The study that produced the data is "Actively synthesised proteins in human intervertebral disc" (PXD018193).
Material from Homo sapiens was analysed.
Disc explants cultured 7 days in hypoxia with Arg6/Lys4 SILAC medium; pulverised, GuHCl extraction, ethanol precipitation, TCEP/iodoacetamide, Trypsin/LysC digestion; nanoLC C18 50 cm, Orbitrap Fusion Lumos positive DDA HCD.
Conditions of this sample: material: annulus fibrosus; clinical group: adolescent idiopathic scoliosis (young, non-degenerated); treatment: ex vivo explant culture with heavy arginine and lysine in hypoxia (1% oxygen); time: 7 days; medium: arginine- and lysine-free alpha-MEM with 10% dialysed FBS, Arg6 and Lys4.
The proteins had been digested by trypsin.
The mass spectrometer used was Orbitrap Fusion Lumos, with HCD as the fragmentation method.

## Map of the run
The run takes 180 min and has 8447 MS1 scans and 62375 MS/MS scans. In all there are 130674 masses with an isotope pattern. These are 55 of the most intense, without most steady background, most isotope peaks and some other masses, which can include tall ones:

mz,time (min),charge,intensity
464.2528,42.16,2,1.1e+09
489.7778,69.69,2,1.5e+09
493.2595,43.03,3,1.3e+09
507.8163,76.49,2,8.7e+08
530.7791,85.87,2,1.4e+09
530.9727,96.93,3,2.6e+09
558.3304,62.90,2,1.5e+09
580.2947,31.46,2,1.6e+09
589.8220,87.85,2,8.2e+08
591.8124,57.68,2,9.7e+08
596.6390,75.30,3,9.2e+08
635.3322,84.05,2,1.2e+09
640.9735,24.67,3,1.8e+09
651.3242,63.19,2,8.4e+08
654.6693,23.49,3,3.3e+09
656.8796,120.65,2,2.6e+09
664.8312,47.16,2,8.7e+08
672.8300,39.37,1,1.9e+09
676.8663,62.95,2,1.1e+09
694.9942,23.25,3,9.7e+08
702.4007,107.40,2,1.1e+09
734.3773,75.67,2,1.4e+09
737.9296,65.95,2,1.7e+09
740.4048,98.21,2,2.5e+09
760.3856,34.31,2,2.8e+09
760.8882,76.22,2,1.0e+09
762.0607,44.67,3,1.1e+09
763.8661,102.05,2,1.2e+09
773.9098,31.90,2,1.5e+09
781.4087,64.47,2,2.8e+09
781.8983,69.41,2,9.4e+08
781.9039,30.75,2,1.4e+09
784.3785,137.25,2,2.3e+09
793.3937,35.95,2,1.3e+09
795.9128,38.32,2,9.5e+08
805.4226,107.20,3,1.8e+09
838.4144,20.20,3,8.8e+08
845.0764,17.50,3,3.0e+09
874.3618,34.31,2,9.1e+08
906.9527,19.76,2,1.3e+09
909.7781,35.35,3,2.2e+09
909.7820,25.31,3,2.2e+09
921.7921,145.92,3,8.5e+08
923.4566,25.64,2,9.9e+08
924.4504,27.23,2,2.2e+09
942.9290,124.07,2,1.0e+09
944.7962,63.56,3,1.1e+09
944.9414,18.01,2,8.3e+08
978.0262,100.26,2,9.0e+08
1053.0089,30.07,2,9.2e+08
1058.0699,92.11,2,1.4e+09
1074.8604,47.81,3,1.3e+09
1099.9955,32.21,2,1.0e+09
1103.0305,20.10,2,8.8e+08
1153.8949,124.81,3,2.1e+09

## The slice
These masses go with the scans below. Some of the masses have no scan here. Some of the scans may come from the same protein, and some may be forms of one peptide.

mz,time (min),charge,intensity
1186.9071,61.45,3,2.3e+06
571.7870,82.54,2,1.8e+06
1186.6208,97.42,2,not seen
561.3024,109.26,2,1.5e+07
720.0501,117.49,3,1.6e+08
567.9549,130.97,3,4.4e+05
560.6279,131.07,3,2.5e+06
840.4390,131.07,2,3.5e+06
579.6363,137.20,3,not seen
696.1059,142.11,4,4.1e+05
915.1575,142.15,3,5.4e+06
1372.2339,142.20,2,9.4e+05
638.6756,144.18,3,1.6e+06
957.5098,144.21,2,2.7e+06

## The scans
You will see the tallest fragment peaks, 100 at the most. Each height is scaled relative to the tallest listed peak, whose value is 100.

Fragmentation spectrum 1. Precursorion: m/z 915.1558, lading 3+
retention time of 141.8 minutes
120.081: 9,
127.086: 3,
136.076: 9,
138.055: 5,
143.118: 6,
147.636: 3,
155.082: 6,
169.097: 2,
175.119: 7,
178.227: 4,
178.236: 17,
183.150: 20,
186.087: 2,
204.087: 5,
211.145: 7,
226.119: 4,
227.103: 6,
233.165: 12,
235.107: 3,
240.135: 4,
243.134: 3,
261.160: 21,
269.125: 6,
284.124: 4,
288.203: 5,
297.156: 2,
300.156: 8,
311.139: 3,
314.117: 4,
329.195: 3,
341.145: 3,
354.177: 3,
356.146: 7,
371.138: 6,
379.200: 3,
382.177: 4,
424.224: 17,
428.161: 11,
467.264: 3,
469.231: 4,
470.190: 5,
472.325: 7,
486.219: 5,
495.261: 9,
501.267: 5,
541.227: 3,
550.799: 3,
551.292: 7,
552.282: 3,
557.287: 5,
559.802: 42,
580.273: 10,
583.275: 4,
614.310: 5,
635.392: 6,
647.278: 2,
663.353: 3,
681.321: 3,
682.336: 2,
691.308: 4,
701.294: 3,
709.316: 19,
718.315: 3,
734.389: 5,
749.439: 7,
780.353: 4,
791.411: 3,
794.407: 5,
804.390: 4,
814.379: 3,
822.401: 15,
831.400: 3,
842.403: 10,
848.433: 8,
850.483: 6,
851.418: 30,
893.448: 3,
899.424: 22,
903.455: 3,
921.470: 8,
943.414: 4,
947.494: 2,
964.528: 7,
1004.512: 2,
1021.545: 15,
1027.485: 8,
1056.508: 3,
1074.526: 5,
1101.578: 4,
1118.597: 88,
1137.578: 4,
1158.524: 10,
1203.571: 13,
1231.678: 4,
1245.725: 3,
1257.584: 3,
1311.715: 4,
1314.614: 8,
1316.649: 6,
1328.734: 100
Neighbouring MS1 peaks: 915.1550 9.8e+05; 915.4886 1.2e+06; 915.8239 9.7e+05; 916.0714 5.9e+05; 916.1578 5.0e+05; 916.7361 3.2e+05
Fragment matches: y_1 +R at 175.119 | y_2 +L at 288.203 | y_4 +AI at 472.325 | y_5 +Y at 635.392 | y_6 +N at 749.439 | y_7 +T at 850.483 | y_8 +N at 964.528 | y_9 +G at 1021.545 | y_10 +P at 1118.597 | y_10++ at 559.802 | y_11 +I at 1231.678 | y_12 +P at 1328.734 | b_2 +LF at 261.160 | b_3 +Y at 424.224 | b_4 +A at 495.261 | b_6 +PA at 663.353 | b_7 +A at 734.389 | b_8 +G at 791.411 | b_9 +G at 848.433 | b_11 +PE at 1074.526 | b_12 +E at 1203.571 | b_13 +L at 1316.649 | y_8-NH3 at 947.494 | y_9-NH3 at 1004.512 | y_10-NH3 at 1101.578 | y_10-H2O++ at 550.799 | y_10-NH3++ at 551.292 | y_12-NH3 at 1311.715 | b_11-H2O at 1056.508 | a_2 at 233.165 | a_4 at 467.264 | int GP-CO at 127.086 | int GP at 155.082 | int AP at 169.097 | int PI-CO at 183.150 | int AGG at 186.087 | int PI at 211.145 | int PE at 227.103 | int YA at 235.107 | int APA at 240.135 | int EL at 243.134 | int PGN at 269.125 | int GPE at 284.124 | int PAAG at 297.156 | int FY at 311.139 | int GGPE at 341.145 | int PAAGG at 354.177 | int PEE at 356.146 | int FYA at 382.177 | int PEEL at 469.231 | int PGNTNY at 647.278 | imm F at 120.081 | imm Y at 136.076
Proposed peptide: LFYAPAAGGPEELVPIPGNTNYAILR
Confidence in the match: secure

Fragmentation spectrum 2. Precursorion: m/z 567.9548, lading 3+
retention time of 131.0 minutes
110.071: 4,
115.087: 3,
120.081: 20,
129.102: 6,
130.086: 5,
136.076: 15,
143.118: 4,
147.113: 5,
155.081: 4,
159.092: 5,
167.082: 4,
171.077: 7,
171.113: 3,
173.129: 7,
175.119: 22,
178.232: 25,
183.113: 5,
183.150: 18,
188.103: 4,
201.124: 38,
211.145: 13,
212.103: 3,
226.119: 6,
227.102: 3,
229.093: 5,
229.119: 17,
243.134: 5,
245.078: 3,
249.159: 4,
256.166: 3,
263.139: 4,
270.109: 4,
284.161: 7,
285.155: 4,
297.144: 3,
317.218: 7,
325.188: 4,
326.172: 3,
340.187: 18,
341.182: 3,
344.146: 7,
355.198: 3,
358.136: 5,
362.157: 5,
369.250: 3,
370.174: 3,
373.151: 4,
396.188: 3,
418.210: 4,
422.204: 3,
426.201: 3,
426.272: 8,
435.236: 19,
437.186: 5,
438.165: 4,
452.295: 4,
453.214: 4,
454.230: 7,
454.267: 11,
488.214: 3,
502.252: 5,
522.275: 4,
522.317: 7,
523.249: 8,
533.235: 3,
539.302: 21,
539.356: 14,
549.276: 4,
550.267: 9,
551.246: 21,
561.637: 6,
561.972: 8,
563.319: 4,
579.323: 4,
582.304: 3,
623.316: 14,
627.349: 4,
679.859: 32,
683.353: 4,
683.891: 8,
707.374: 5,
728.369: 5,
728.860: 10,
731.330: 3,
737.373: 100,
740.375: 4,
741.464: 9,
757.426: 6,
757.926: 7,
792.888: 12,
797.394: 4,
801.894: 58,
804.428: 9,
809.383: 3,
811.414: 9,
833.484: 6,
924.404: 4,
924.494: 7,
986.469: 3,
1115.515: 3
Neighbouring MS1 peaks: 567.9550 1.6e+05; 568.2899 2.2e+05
Fragment matches: y_1 +R at 175.119 | y_3 +PY at 435.236 | y_4 +F at 582.304 | y_5 +T at 683.353 | y_6 +N at 797.394 | y_10++ at 623.316 | y_11++ +I at 679.859 | y_12++ +D at 737.373 | y_13++ +E at 801.894 | b_2 +VE at 229.119 | b_3 +D at 344.146 | y_3-NH3 at 418.210 | y_9-NH3 at 1115.515 | y_12-H2O++ at 728.369 | y_12-NH3++ at 728.860 | y_13-H2O++ at 792.888 | a_2 at 201.124 | int ED at 245.078 | imm F at 120.081 | imm Y at 136.076
Proposed peptide: VEDIIEAINTFPYR with a sodium ion in place of a proton (+21.982 Da); the site is not settled
Confidence in the match: probable

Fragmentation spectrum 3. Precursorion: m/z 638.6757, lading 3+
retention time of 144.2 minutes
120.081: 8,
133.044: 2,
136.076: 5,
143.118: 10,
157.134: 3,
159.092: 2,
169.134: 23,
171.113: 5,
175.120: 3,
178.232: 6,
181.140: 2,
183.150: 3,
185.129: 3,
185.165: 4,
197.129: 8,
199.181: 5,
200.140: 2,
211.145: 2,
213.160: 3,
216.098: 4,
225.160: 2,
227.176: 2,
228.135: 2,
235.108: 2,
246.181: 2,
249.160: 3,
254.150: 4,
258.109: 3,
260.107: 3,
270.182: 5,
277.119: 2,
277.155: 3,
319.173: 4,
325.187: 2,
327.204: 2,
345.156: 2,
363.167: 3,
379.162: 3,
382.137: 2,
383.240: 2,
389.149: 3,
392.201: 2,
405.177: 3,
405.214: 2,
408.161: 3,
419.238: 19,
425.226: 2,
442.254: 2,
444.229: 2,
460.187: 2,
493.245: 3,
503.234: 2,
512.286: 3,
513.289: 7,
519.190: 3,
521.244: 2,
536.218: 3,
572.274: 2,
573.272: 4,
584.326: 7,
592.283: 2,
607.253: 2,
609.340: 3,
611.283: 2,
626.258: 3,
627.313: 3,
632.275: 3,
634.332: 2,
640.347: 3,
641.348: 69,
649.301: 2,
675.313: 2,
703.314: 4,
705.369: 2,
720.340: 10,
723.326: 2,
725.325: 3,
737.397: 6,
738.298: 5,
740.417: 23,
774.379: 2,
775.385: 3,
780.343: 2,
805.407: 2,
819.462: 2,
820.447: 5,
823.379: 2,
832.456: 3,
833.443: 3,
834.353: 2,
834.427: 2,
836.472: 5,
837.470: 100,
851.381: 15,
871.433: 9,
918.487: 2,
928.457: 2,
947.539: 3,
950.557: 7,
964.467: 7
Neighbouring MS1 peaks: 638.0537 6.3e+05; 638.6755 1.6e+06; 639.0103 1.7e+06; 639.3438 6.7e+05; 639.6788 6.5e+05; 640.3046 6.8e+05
Fragment matches: y_1 +R[Label:13C(6)] at 181.140 | y_3 +NF at 442.254 | y_4 +A at 513.289 | y_5 +A at 584.326 | y_6 +G at 641.348 | y_7 +V at 740.417 | y_8 +P at 837.470 | y_8++ at 419.238 | y_9 +L at 950.557 | b_2 +LA at 185.129 | b_4 +MQ at 444.229 | b_5 +E at 573.272 | b_6 +F at 720.340 | b_7 +M at 851.381 | b_8 +I at 964.467 | y_3-NH3 at 425.226 | y_8-NH3 at 820.447 | b_6-NH3 at 703.314 | b_7-NH3 at 834.353 | a_2 at 157.134 | int PV-CO at 169.134 | int LP-CO at 183.150 | int PV at 197.129 | int IL-CO at 199.181 | int LP at 211.145 | int IL at 227.176 | int VGA at 228.135 | int PVG at 254.150 | int QE at 258.109 | int MQ at 260.107 | int EF at 277.119 | int PVGA at 325.187 | int MQE at 389.149 | int FMI at 392.201 | int QEF at 405.177 | int EFM at 408.161 | int AMQE at 460.187 | int EFMI at 521.244 | int MQEF at 536.218 | imm F at 120.081
Proposed peptide: LAMQEFMILPVGAANFR[Label:13C(6)]
Confidence in the match: secure

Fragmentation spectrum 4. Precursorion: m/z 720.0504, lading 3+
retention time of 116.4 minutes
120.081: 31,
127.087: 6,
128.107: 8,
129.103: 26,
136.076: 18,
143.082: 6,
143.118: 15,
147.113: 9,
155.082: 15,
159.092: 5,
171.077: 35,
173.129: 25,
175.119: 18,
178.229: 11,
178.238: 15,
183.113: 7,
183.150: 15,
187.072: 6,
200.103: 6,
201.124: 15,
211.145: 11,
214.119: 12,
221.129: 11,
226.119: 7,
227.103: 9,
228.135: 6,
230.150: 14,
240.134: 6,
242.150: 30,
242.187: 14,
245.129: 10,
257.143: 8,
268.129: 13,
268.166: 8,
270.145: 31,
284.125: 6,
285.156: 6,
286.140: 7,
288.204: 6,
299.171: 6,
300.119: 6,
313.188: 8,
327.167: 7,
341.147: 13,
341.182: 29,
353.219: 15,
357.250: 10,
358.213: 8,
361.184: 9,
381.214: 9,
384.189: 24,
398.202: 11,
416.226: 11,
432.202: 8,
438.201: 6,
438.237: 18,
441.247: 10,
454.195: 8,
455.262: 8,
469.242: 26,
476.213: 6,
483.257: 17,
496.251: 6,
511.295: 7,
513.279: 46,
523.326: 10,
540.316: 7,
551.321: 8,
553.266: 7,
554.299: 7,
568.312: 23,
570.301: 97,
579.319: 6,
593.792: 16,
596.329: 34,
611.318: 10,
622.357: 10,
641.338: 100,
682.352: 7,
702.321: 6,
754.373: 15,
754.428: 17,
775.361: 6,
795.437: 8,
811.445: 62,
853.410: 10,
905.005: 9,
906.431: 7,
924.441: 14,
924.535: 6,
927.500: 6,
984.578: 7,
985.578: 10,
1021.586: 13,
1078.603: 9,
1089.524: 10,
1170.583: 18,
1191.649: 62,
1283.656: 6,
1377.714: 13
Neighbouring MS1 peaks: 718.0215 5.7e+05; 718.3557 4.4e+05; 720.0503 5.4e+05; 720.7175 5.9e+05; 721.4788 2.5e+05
Fragment matches: -
Proposed peptide: unknown

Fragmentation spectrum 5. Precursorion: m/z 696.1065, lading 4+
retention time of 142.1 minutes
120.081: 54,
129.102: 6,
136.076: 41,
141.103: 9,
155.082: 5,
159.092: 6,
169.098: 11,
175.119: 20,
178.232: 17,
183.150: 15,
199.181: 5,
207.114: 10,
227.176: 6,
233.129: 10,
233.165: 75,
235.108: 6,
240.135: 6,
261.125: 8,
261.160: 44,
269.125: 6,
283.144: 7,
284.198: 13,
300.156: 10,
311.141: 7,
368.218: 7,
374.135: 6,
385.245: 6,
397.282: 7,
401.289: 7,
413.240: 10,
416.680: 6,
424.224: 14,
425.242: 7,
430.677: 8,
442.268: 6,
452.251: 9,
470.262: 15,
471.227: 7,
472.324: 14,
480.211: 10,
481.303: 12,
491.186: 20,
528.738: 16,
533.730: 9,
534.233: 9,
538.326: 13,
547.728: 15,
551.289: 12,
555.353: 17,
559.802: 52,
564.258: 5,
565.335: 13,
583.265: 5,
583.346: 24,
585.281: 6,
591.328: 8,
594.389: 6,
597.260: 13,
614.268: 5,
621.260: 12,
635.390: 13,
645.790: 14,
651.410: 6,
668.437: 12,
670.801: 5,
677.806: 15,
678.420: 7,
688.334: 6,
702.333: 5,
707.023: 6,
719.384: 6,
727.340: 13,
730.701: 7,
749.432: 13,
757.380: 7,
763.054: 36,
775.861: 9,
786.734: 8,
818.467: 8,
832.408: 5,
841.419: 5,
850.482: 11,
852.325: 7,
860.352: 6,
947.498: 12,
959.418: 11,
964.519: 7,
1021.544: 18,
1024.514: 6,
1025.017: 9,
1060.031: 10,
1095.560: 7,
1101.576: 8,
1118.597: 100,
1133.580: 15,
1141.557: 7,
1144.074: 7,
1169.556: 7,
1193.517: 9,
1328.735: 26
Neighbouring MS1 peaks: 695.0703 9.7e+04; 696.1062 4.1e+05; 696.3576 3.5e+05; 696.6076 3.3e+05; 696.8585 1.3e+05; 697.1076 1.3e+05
Relative to scan 1, this peptide measures about 37.95 Da heavier. Shared peaks include that scan's y_5, y_6, y_7, y_8, y_9, y_10, y_10++ and y_12.
Fragment matches: y_1 +R at 175.119 | y_3 +IL at 401.289 | y_4 +A at 472.324 | y_5 +Y at 635.390 | y_6 +N at 749.432 | y_7 +T at 850.482 | y_8 +N at 964.519 | y_9 +G at 1021.544 | y_10 +P at 1118.597 | y_10++ at 559.802 | y_12 +PI at 1328.735 | y_19++ at 1024.514 | y_20++ +A at 1060.031 | y_22++ +PA at 1144.074 | b_2 +LF at 261.160 | b_3 +Y at 424.224 | y_8-NH3 at 947.498 | y_10-NH3 at 1101.576 | y_10-NH3++ at 551.289 | a_2 at 233.165 | int AP-CO at 141.103 | int GP at 155.082 | int AP at 169.098 | int IL-CO at 199.181 | int YA-CO at 207.114 | int IL at 227.176 | int YA at 235.108 | int APA at 240.135 | int PGN at 269.125 | int FY-CO at 283.144 | int FY at 311.141 | imm F at 120.081 | imm Y at 136.076 | y_19++ iso1 at 1025.017
Proposed peptide: LFYAPAAGGPEELVPIPGNTNYAILR plus a calcium ion in place of two protons (+37.947 Da), site not determined
Confidence in the match: probable

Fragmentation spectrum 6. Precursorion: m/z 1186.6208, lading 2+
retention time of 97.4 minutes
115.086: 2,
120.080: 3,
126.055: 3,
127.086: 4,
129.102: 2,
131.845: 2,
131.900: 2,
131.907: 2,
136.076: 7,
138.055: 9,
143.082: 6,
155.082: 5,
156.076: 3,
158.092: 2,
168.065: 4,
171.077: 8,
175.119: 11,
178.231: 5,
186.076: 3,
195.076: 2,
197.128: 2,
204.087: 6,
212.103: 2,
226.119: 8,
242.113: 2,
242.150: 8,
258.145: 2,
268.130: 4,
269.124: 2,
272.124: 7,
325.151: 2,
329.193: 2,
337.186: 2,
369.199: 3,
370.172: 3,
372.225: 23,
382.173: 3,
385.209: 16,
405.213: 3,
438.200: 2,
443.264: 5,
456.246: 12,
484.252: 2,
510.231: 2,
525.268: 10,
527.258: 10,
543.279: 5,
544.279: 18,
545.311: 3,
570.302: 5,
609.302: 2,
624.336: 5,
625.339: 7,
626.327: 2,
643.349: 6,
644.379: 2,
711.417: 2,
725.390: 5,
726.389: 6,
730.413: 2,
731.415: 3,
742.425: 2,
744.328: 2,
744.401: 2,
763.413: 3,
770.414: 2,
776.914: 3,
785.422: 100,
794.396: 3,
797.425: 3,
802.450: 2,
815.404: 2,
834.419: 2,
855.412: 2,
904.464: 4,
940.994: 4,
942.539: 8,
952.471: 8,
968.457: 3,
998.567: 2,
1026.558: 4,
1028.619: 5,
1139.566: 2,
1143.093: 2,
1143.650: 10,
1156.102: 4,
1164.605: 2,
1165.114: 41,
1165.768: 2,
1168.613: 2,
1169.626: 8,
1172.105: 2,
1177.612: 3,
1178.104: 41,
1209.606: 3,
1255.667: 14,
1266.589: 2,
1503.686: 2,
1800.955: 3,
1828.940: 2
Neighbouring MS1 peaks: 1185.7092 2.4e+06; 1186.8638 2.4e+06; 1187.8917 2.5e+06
Fragment matches: y_1 +R at 175.119 | y_5 at 544.279 | y_6 +V at 643.349 | y_7 +V at 742.425 | y_9 +SI at 942.539 | y_12 +PSE at 1255.667 | y_15++ +GTR at 785.422 | y_18++ +PVD at 940.994 | b_1 +[Carbamyl]-V at 143.082 | b_2 +V at 242.150 | b_3 +Y at 405.213 | b_17 at 1828.940 | y_1-NH3 at 158.092 | y_5-NH3 at 527.258 | y_6-H2O at 625.339 | y_6-NH3 at 626.327 | y_7-NH3 at 725.390 | y_15-NH3++ at 776.914 | y_16-NH3++ at 834.419 | a_1 at 115.086 | a_17 at 1800.955 | p-H2O++ at 1177.612 | p-NH3++ at 1178.104 | int PG-CO at 127.086 | int PG at 155.082 | int PV at 197.128 | int PGN at 269.124 | int VDG at 272.124 | int PGNT at 370.172 | imm Y at 136.076
Proposed peptide: [Carbamyl]-VVYSPVDGTRPSESIVVPGNTR
Confidence in the match: probable

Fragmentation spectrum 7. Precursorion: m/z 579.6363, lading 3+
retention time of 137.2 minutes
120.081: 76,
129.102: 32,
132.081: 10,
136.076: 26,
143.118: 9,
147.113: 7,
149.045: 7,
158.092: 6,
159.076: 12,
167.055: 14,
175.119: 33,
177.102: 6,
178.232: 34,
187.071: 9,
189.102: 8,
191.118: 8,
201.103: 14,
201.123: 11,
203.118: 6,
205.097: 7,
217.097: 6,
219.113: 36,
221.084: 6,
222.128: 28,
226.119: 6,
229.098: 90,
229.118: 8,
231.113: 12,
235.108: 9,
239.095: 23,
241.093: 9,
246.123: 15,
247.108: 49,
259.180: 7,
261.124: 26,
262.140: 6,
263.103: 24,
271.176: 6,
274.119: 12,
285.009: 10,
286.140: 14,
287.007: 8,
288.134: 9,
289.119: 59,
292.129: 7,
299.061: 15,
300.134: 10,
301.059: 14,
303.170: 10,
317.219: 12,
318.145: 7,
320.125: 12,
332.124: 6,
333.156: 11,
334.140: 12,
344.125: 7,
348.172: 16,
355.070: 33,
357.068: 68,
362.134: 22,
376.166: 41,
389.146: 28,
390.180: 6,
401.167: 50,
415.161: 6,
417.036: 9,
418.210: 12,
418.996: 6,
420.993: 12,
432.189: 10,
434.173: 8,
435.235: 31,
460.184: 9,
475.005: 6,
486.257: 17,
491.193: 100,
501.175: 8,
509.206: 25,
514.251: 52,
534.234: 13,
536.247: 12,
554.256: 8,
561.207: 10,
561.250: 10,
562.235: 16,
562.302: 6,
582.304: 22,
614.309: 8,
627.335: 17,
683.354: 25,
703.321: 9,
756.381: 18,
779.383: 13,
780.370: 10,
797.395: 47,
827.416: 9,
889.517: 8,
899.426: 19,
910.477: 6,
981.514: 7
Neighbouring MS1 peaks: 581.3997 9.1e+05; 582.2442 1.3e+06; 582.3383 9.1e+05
Relative to scan 2, the neutral mass is about 35.04 Da heavier. Shared peaks include that scan's y_1, y_3, y_4, y_5 and y_6.
Fragment matches: y_1 +R at 175.119 | y_3 +PY at 435.235 | y_4 +F at 582.304 | y_5 +T at 683.354 | y_6 +N at 797.395 | y_7 +I at 910.477 | y_8 +A at 981.514 | b_2 +[Carbamidomethyl]-VE at 286.140 | b_3 +D at 401.167 | b_4 +I at 514.251 | b_5 +I at 627.335 | b_6 +E at 756.381 | b_7 +A at 827.416 | y_1-NH3 at 158.092 | y_3-NH3 at 418.210 | y_6-H2O at 779.383 | y_6-NH3 at 780.370 | a_1 at 129.102 | a_4 at 486.257 | imm F at 120.081 | imm Y at 136.076
Proposed peptide: [Carbamidomethyl]-VEDIIEAINTFPYR
Confidence in the match: favoured

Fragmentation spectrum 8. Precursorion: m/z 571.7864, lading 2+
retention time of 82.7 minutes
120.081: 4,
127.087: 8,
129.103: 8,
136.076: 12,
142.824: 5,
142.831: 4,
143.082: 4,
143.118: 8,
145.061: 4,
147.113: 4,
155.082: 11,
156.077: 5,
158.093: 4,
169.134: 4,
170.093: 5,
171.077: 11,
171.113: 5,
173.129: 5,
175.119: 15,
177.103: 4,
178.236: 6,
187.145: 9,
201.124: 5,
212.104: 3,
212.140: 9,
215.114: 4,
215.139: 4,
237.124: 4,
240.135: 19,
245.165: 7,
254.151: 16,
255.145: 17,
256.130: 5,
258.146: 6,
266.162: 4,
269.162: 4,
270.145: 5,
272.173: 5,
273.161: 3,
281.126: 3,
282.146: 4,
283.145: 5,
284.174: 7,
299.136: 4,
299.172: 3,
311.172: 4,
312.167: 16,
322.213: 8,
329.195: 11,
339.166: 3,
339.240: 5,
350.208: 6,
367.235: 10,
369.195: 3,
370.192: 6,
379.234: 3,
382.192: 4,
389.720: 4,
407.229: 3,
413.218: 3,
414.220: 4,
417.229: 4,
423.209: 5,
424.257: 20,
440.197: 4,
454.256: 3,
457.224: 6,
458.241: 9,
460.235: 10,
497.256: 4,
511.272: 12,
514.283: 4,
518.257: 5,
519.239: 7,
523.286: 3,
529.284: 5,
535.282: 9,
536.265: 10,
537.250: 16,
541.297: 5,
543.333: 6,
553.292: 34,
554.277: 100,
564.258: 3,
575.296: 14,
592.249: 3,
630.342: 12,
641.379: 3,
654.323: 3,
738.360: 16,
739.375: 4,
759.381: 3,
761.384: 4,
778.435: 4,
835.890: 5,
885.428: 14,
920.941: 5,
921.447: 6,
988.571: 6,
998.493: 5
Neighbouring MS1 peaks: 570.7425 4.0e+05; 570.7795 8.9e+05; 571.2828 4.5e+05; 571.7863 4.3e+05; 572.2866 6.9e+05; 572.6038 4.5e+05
Fragment matches: y_1 +K at 147.113 | y_2 +H at 284.174 | y_5 +GSF at 575.296 | y_6 +Y at 738.360 | y_7 +F at 885.428 | b_1 +[Carbamyl]-T at 145.061 | b_2 +L at 258.146 | y_1-H2O at 129.103 | y_2-H2O at 266.162 | y_3-NH3 at 414.220 | b_2-H2O at 240.135 | imm F at 120.081 | imm Y at 136.076
Proposed peptide: [Carbamyl]-TLFYGSFHK
Confidence in the match: uncertain

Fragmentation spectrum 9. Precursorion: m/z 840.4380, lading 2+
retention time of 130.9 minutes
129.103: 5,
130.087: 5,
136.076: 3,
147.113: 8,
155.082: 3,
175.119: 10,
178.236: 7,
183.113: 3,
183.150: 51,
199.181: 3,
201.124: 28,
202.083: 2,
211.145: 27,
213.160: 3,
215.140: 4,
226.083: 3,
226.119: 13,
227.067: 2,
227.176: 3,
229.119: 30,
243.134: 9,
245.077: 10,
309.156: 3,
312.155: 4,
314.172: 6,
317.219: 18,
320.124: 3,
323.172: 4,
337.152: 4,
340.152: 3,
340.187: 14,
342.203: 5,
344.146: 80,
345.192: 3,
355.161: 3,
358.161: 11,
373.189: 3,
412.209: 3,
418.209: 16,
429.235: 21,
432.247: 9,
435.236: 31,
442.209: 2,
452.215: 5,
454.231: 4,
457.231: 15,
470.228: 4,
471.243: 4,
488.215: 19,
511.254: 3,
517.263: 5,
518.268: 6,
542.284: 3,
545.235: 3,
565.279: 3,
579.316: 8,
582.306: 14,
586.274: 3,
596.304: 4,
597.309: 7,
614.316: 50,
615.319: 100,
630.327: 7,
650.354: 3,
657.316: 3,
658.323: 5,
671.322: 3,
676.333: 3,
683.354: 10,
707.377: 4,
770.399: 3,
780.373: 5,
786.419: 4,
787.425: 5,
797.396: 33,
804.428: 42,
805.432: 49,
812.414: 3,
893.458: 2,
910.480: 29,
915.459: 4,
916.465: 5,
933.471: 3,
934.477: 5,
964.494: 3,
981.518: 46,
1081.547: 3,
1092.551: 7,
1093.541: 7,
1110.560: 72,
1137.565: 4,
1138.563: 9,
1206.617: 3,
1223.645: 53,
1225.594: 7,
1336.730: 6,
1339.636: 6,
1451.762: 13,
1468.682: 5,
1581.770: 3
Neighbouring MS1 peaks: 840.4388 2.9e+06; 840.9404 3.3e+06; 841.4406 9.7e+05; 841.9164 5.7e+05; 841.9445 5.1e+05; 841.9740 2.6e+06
Relative to scan 2, this peptide measures about 21.98 Da lighter. Shared peaks include that scan's b_2, b_3, y_1, y_3, y_4, y_5 and y_6.
Fragment matches: y_1 +R at 175.119 | y_3 +PY at 435.236 | y_4 +F at 582.306 | y_5 +T at 683.354 | y_6 +N at 797.396 | y_7 +I at 910.480 | y_8 +A at 981.518 | y_9 +E at 1110.560 | y_10 +I at 1223.645 | y_11 +I at 1336.730 | y_12 +D at 1451.762 | b_2 +VE at 229.119 | b_3 +D at 344.146 | b_4 +I at 457.231 | b_7 +IEA at 770.399 | y_3-NH3 at 418.209 | y_4-NH3 at 565.279 | y_6-NH3 at 780.373 | y_7-NH3 at 893.458 | y_8-NH3 at 964.494 | y_9-H2O at 1092.551 | y_9-NH3 at 1093.541 | y_10-NH3 at 1206.617 | b_10-NH3 at 1081.547 | a_2 at 201.124 | a_4 at 429.235 | int II-CO at 199.181 | int IE-CO at 215.140 | int ED-H2O at 227.067 | int II at 227.176 | int IE at 243.134 | int ED at 245.077 | int IEA at 314.172 | int EDI-H2O at 340.152 | int DII at 342.203 | int EDI at 358.161 | int EDII at 471.243 | imm Y at 136.076
Proposed peptide: VEDIIEAINTFPYR
Confidence in the match: secure

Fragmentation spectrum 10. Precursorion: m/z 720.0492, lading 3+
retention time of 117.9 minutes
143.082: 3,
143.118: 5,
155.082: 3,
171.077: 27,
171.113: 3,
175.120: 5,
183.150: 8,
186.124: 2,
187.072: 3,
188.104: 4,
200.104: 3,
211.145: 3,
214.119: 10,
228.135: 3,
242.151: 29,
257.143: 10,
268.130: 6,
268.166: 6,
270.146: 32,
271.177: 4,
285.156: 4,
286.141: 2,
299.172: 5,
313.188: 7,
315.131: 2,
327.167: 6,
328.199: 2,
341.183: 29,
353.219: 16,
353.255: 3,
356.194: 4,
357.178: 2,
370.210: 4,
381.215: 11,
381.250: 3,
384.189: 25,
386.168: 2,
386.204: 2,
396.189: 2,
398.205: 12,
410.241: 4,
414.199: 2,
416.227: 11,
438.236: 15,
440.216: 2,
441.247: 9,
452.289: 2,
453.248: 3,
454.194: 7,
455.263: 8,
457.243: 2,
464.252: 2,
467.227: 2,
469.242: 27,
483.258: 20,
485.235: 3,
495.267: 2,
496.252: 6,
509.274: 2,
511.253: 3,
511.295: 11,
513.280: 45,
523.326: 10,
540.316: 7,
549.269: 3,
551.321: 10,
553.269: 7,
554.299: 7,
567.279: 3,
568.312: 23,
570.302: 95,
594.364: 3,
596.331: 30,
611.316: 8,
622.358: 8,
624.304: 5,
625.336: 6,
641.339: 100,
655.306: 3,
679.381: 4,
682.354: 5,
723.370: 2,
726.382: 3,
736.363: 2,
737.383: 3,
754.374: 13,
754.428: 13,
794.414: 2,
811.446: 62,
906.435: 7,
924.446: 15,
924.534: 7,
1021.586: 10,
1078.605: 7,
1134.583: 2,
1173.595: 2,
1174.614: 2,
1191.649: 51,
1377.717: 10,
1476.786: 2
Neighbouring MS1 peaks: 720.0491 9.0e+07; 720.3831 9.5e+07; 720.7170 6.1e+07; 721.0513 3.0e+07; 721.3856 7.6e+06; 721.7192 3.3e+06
Fragment matches: -
Proposed peptide: none found

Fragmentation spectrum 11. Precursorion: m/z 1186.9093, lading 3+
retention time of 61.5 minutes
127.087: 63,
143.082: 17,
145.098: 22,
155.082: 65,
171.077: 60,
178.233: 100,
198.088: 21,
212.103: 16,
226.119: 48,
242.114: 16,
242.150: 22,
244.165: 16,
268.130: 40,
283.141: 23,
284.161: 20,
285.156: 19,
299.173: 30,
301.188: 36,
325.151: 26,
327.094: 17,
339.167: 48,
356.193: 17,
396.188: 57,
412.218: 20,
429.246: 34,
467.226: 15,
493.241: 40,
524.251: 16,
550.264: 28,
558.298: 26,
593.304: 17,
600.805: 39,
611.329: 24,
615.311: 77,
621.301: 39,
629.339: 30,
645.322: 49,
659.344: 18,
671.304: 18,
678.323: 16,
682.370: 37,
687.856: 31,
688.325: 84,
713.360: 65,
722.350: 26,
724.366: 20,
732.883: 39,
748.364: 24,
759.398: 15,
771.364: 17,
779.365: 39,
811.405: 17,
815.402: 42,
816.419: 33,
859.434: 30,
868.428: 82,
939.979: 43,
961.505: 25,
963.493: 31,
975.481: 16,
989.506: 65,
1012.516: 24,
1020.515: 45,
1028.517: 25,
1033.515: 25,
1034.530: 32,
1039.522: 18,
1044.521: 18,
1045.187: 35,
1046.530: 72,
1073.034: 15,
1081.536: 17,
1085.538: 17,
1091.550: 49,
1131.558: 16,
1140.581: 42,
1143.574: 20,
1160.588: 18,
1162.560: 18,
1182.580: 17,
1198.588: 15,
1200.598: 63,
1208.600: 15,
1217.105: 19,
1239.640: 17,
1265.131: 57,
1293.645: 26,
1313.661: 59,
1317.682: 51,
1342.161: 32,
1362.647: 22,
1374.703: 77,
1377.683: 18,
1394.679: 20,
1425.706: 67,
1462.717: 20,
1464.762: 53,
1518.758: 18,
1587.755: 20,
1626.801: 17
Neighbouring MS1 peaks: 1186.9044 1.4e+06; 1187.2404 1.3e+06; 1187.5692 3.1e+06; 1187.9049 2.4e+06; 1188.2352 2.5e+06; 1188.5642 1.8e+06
Fragment matches: -
Proposed peptide: unidentified

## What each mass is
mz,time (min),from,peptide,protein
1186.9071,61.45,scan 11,unassigned,-
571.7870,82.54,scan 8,[Carbamyl]-TLFYGSFHK (only a guess),"COL12A1, if the peptide is right"
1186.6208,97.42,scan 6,[Carbamyl]-VVYSPVDGTRPSESIVVPGNTR,COL12A1
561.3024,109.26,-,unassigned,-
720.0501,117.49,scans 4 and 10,unassigned,-
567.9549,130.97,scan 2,VEDIIEAINTFPYR with a sodium ion in place of a proton (+21.982 Da); the site is not settled,COL12A1
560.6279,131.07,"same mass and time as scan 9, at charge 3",VEDIIEAINTFPYR,COL12A1
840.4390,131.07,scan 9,VEDIIEAINTFPYR,COL12A1
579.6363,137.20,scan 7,[Carbamidomethyl]-VEDIIEAINTFPYR (uncertain),"COL12A1, if the peptide is right"
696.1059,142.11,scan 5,"LFYAPAAGGPEELVPIPGNTNYAILR plus a calcium ion in place of two protons (+37.947 Da), site not determined",COL12A1
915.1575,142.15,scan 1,LFYAPAAGGPEELVPIPGNTNYAILR,COL12A1
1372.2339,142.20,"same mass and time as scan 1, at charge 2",LFYAPAAGGPEELVPIPGNTNYAILR,COL12A1
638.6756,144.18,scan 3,LAMQEFMILPVGAANFR[Label:13C(6)],ENO1
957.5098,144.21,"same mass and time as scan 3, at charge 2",LAMQEFMILPVGAANFR[Label:13C(6)],ENO1

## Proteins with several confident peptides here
- Scans 1, 2, 5, 6 and 9: 3 peptides of Collagen alpha-1(XII) chain (COL12A1, Q99715). These scans cover residues 500-513, 1876-1901 and 1966-1987 of its 3063 residues. Scans 7 and 8 may belong here too.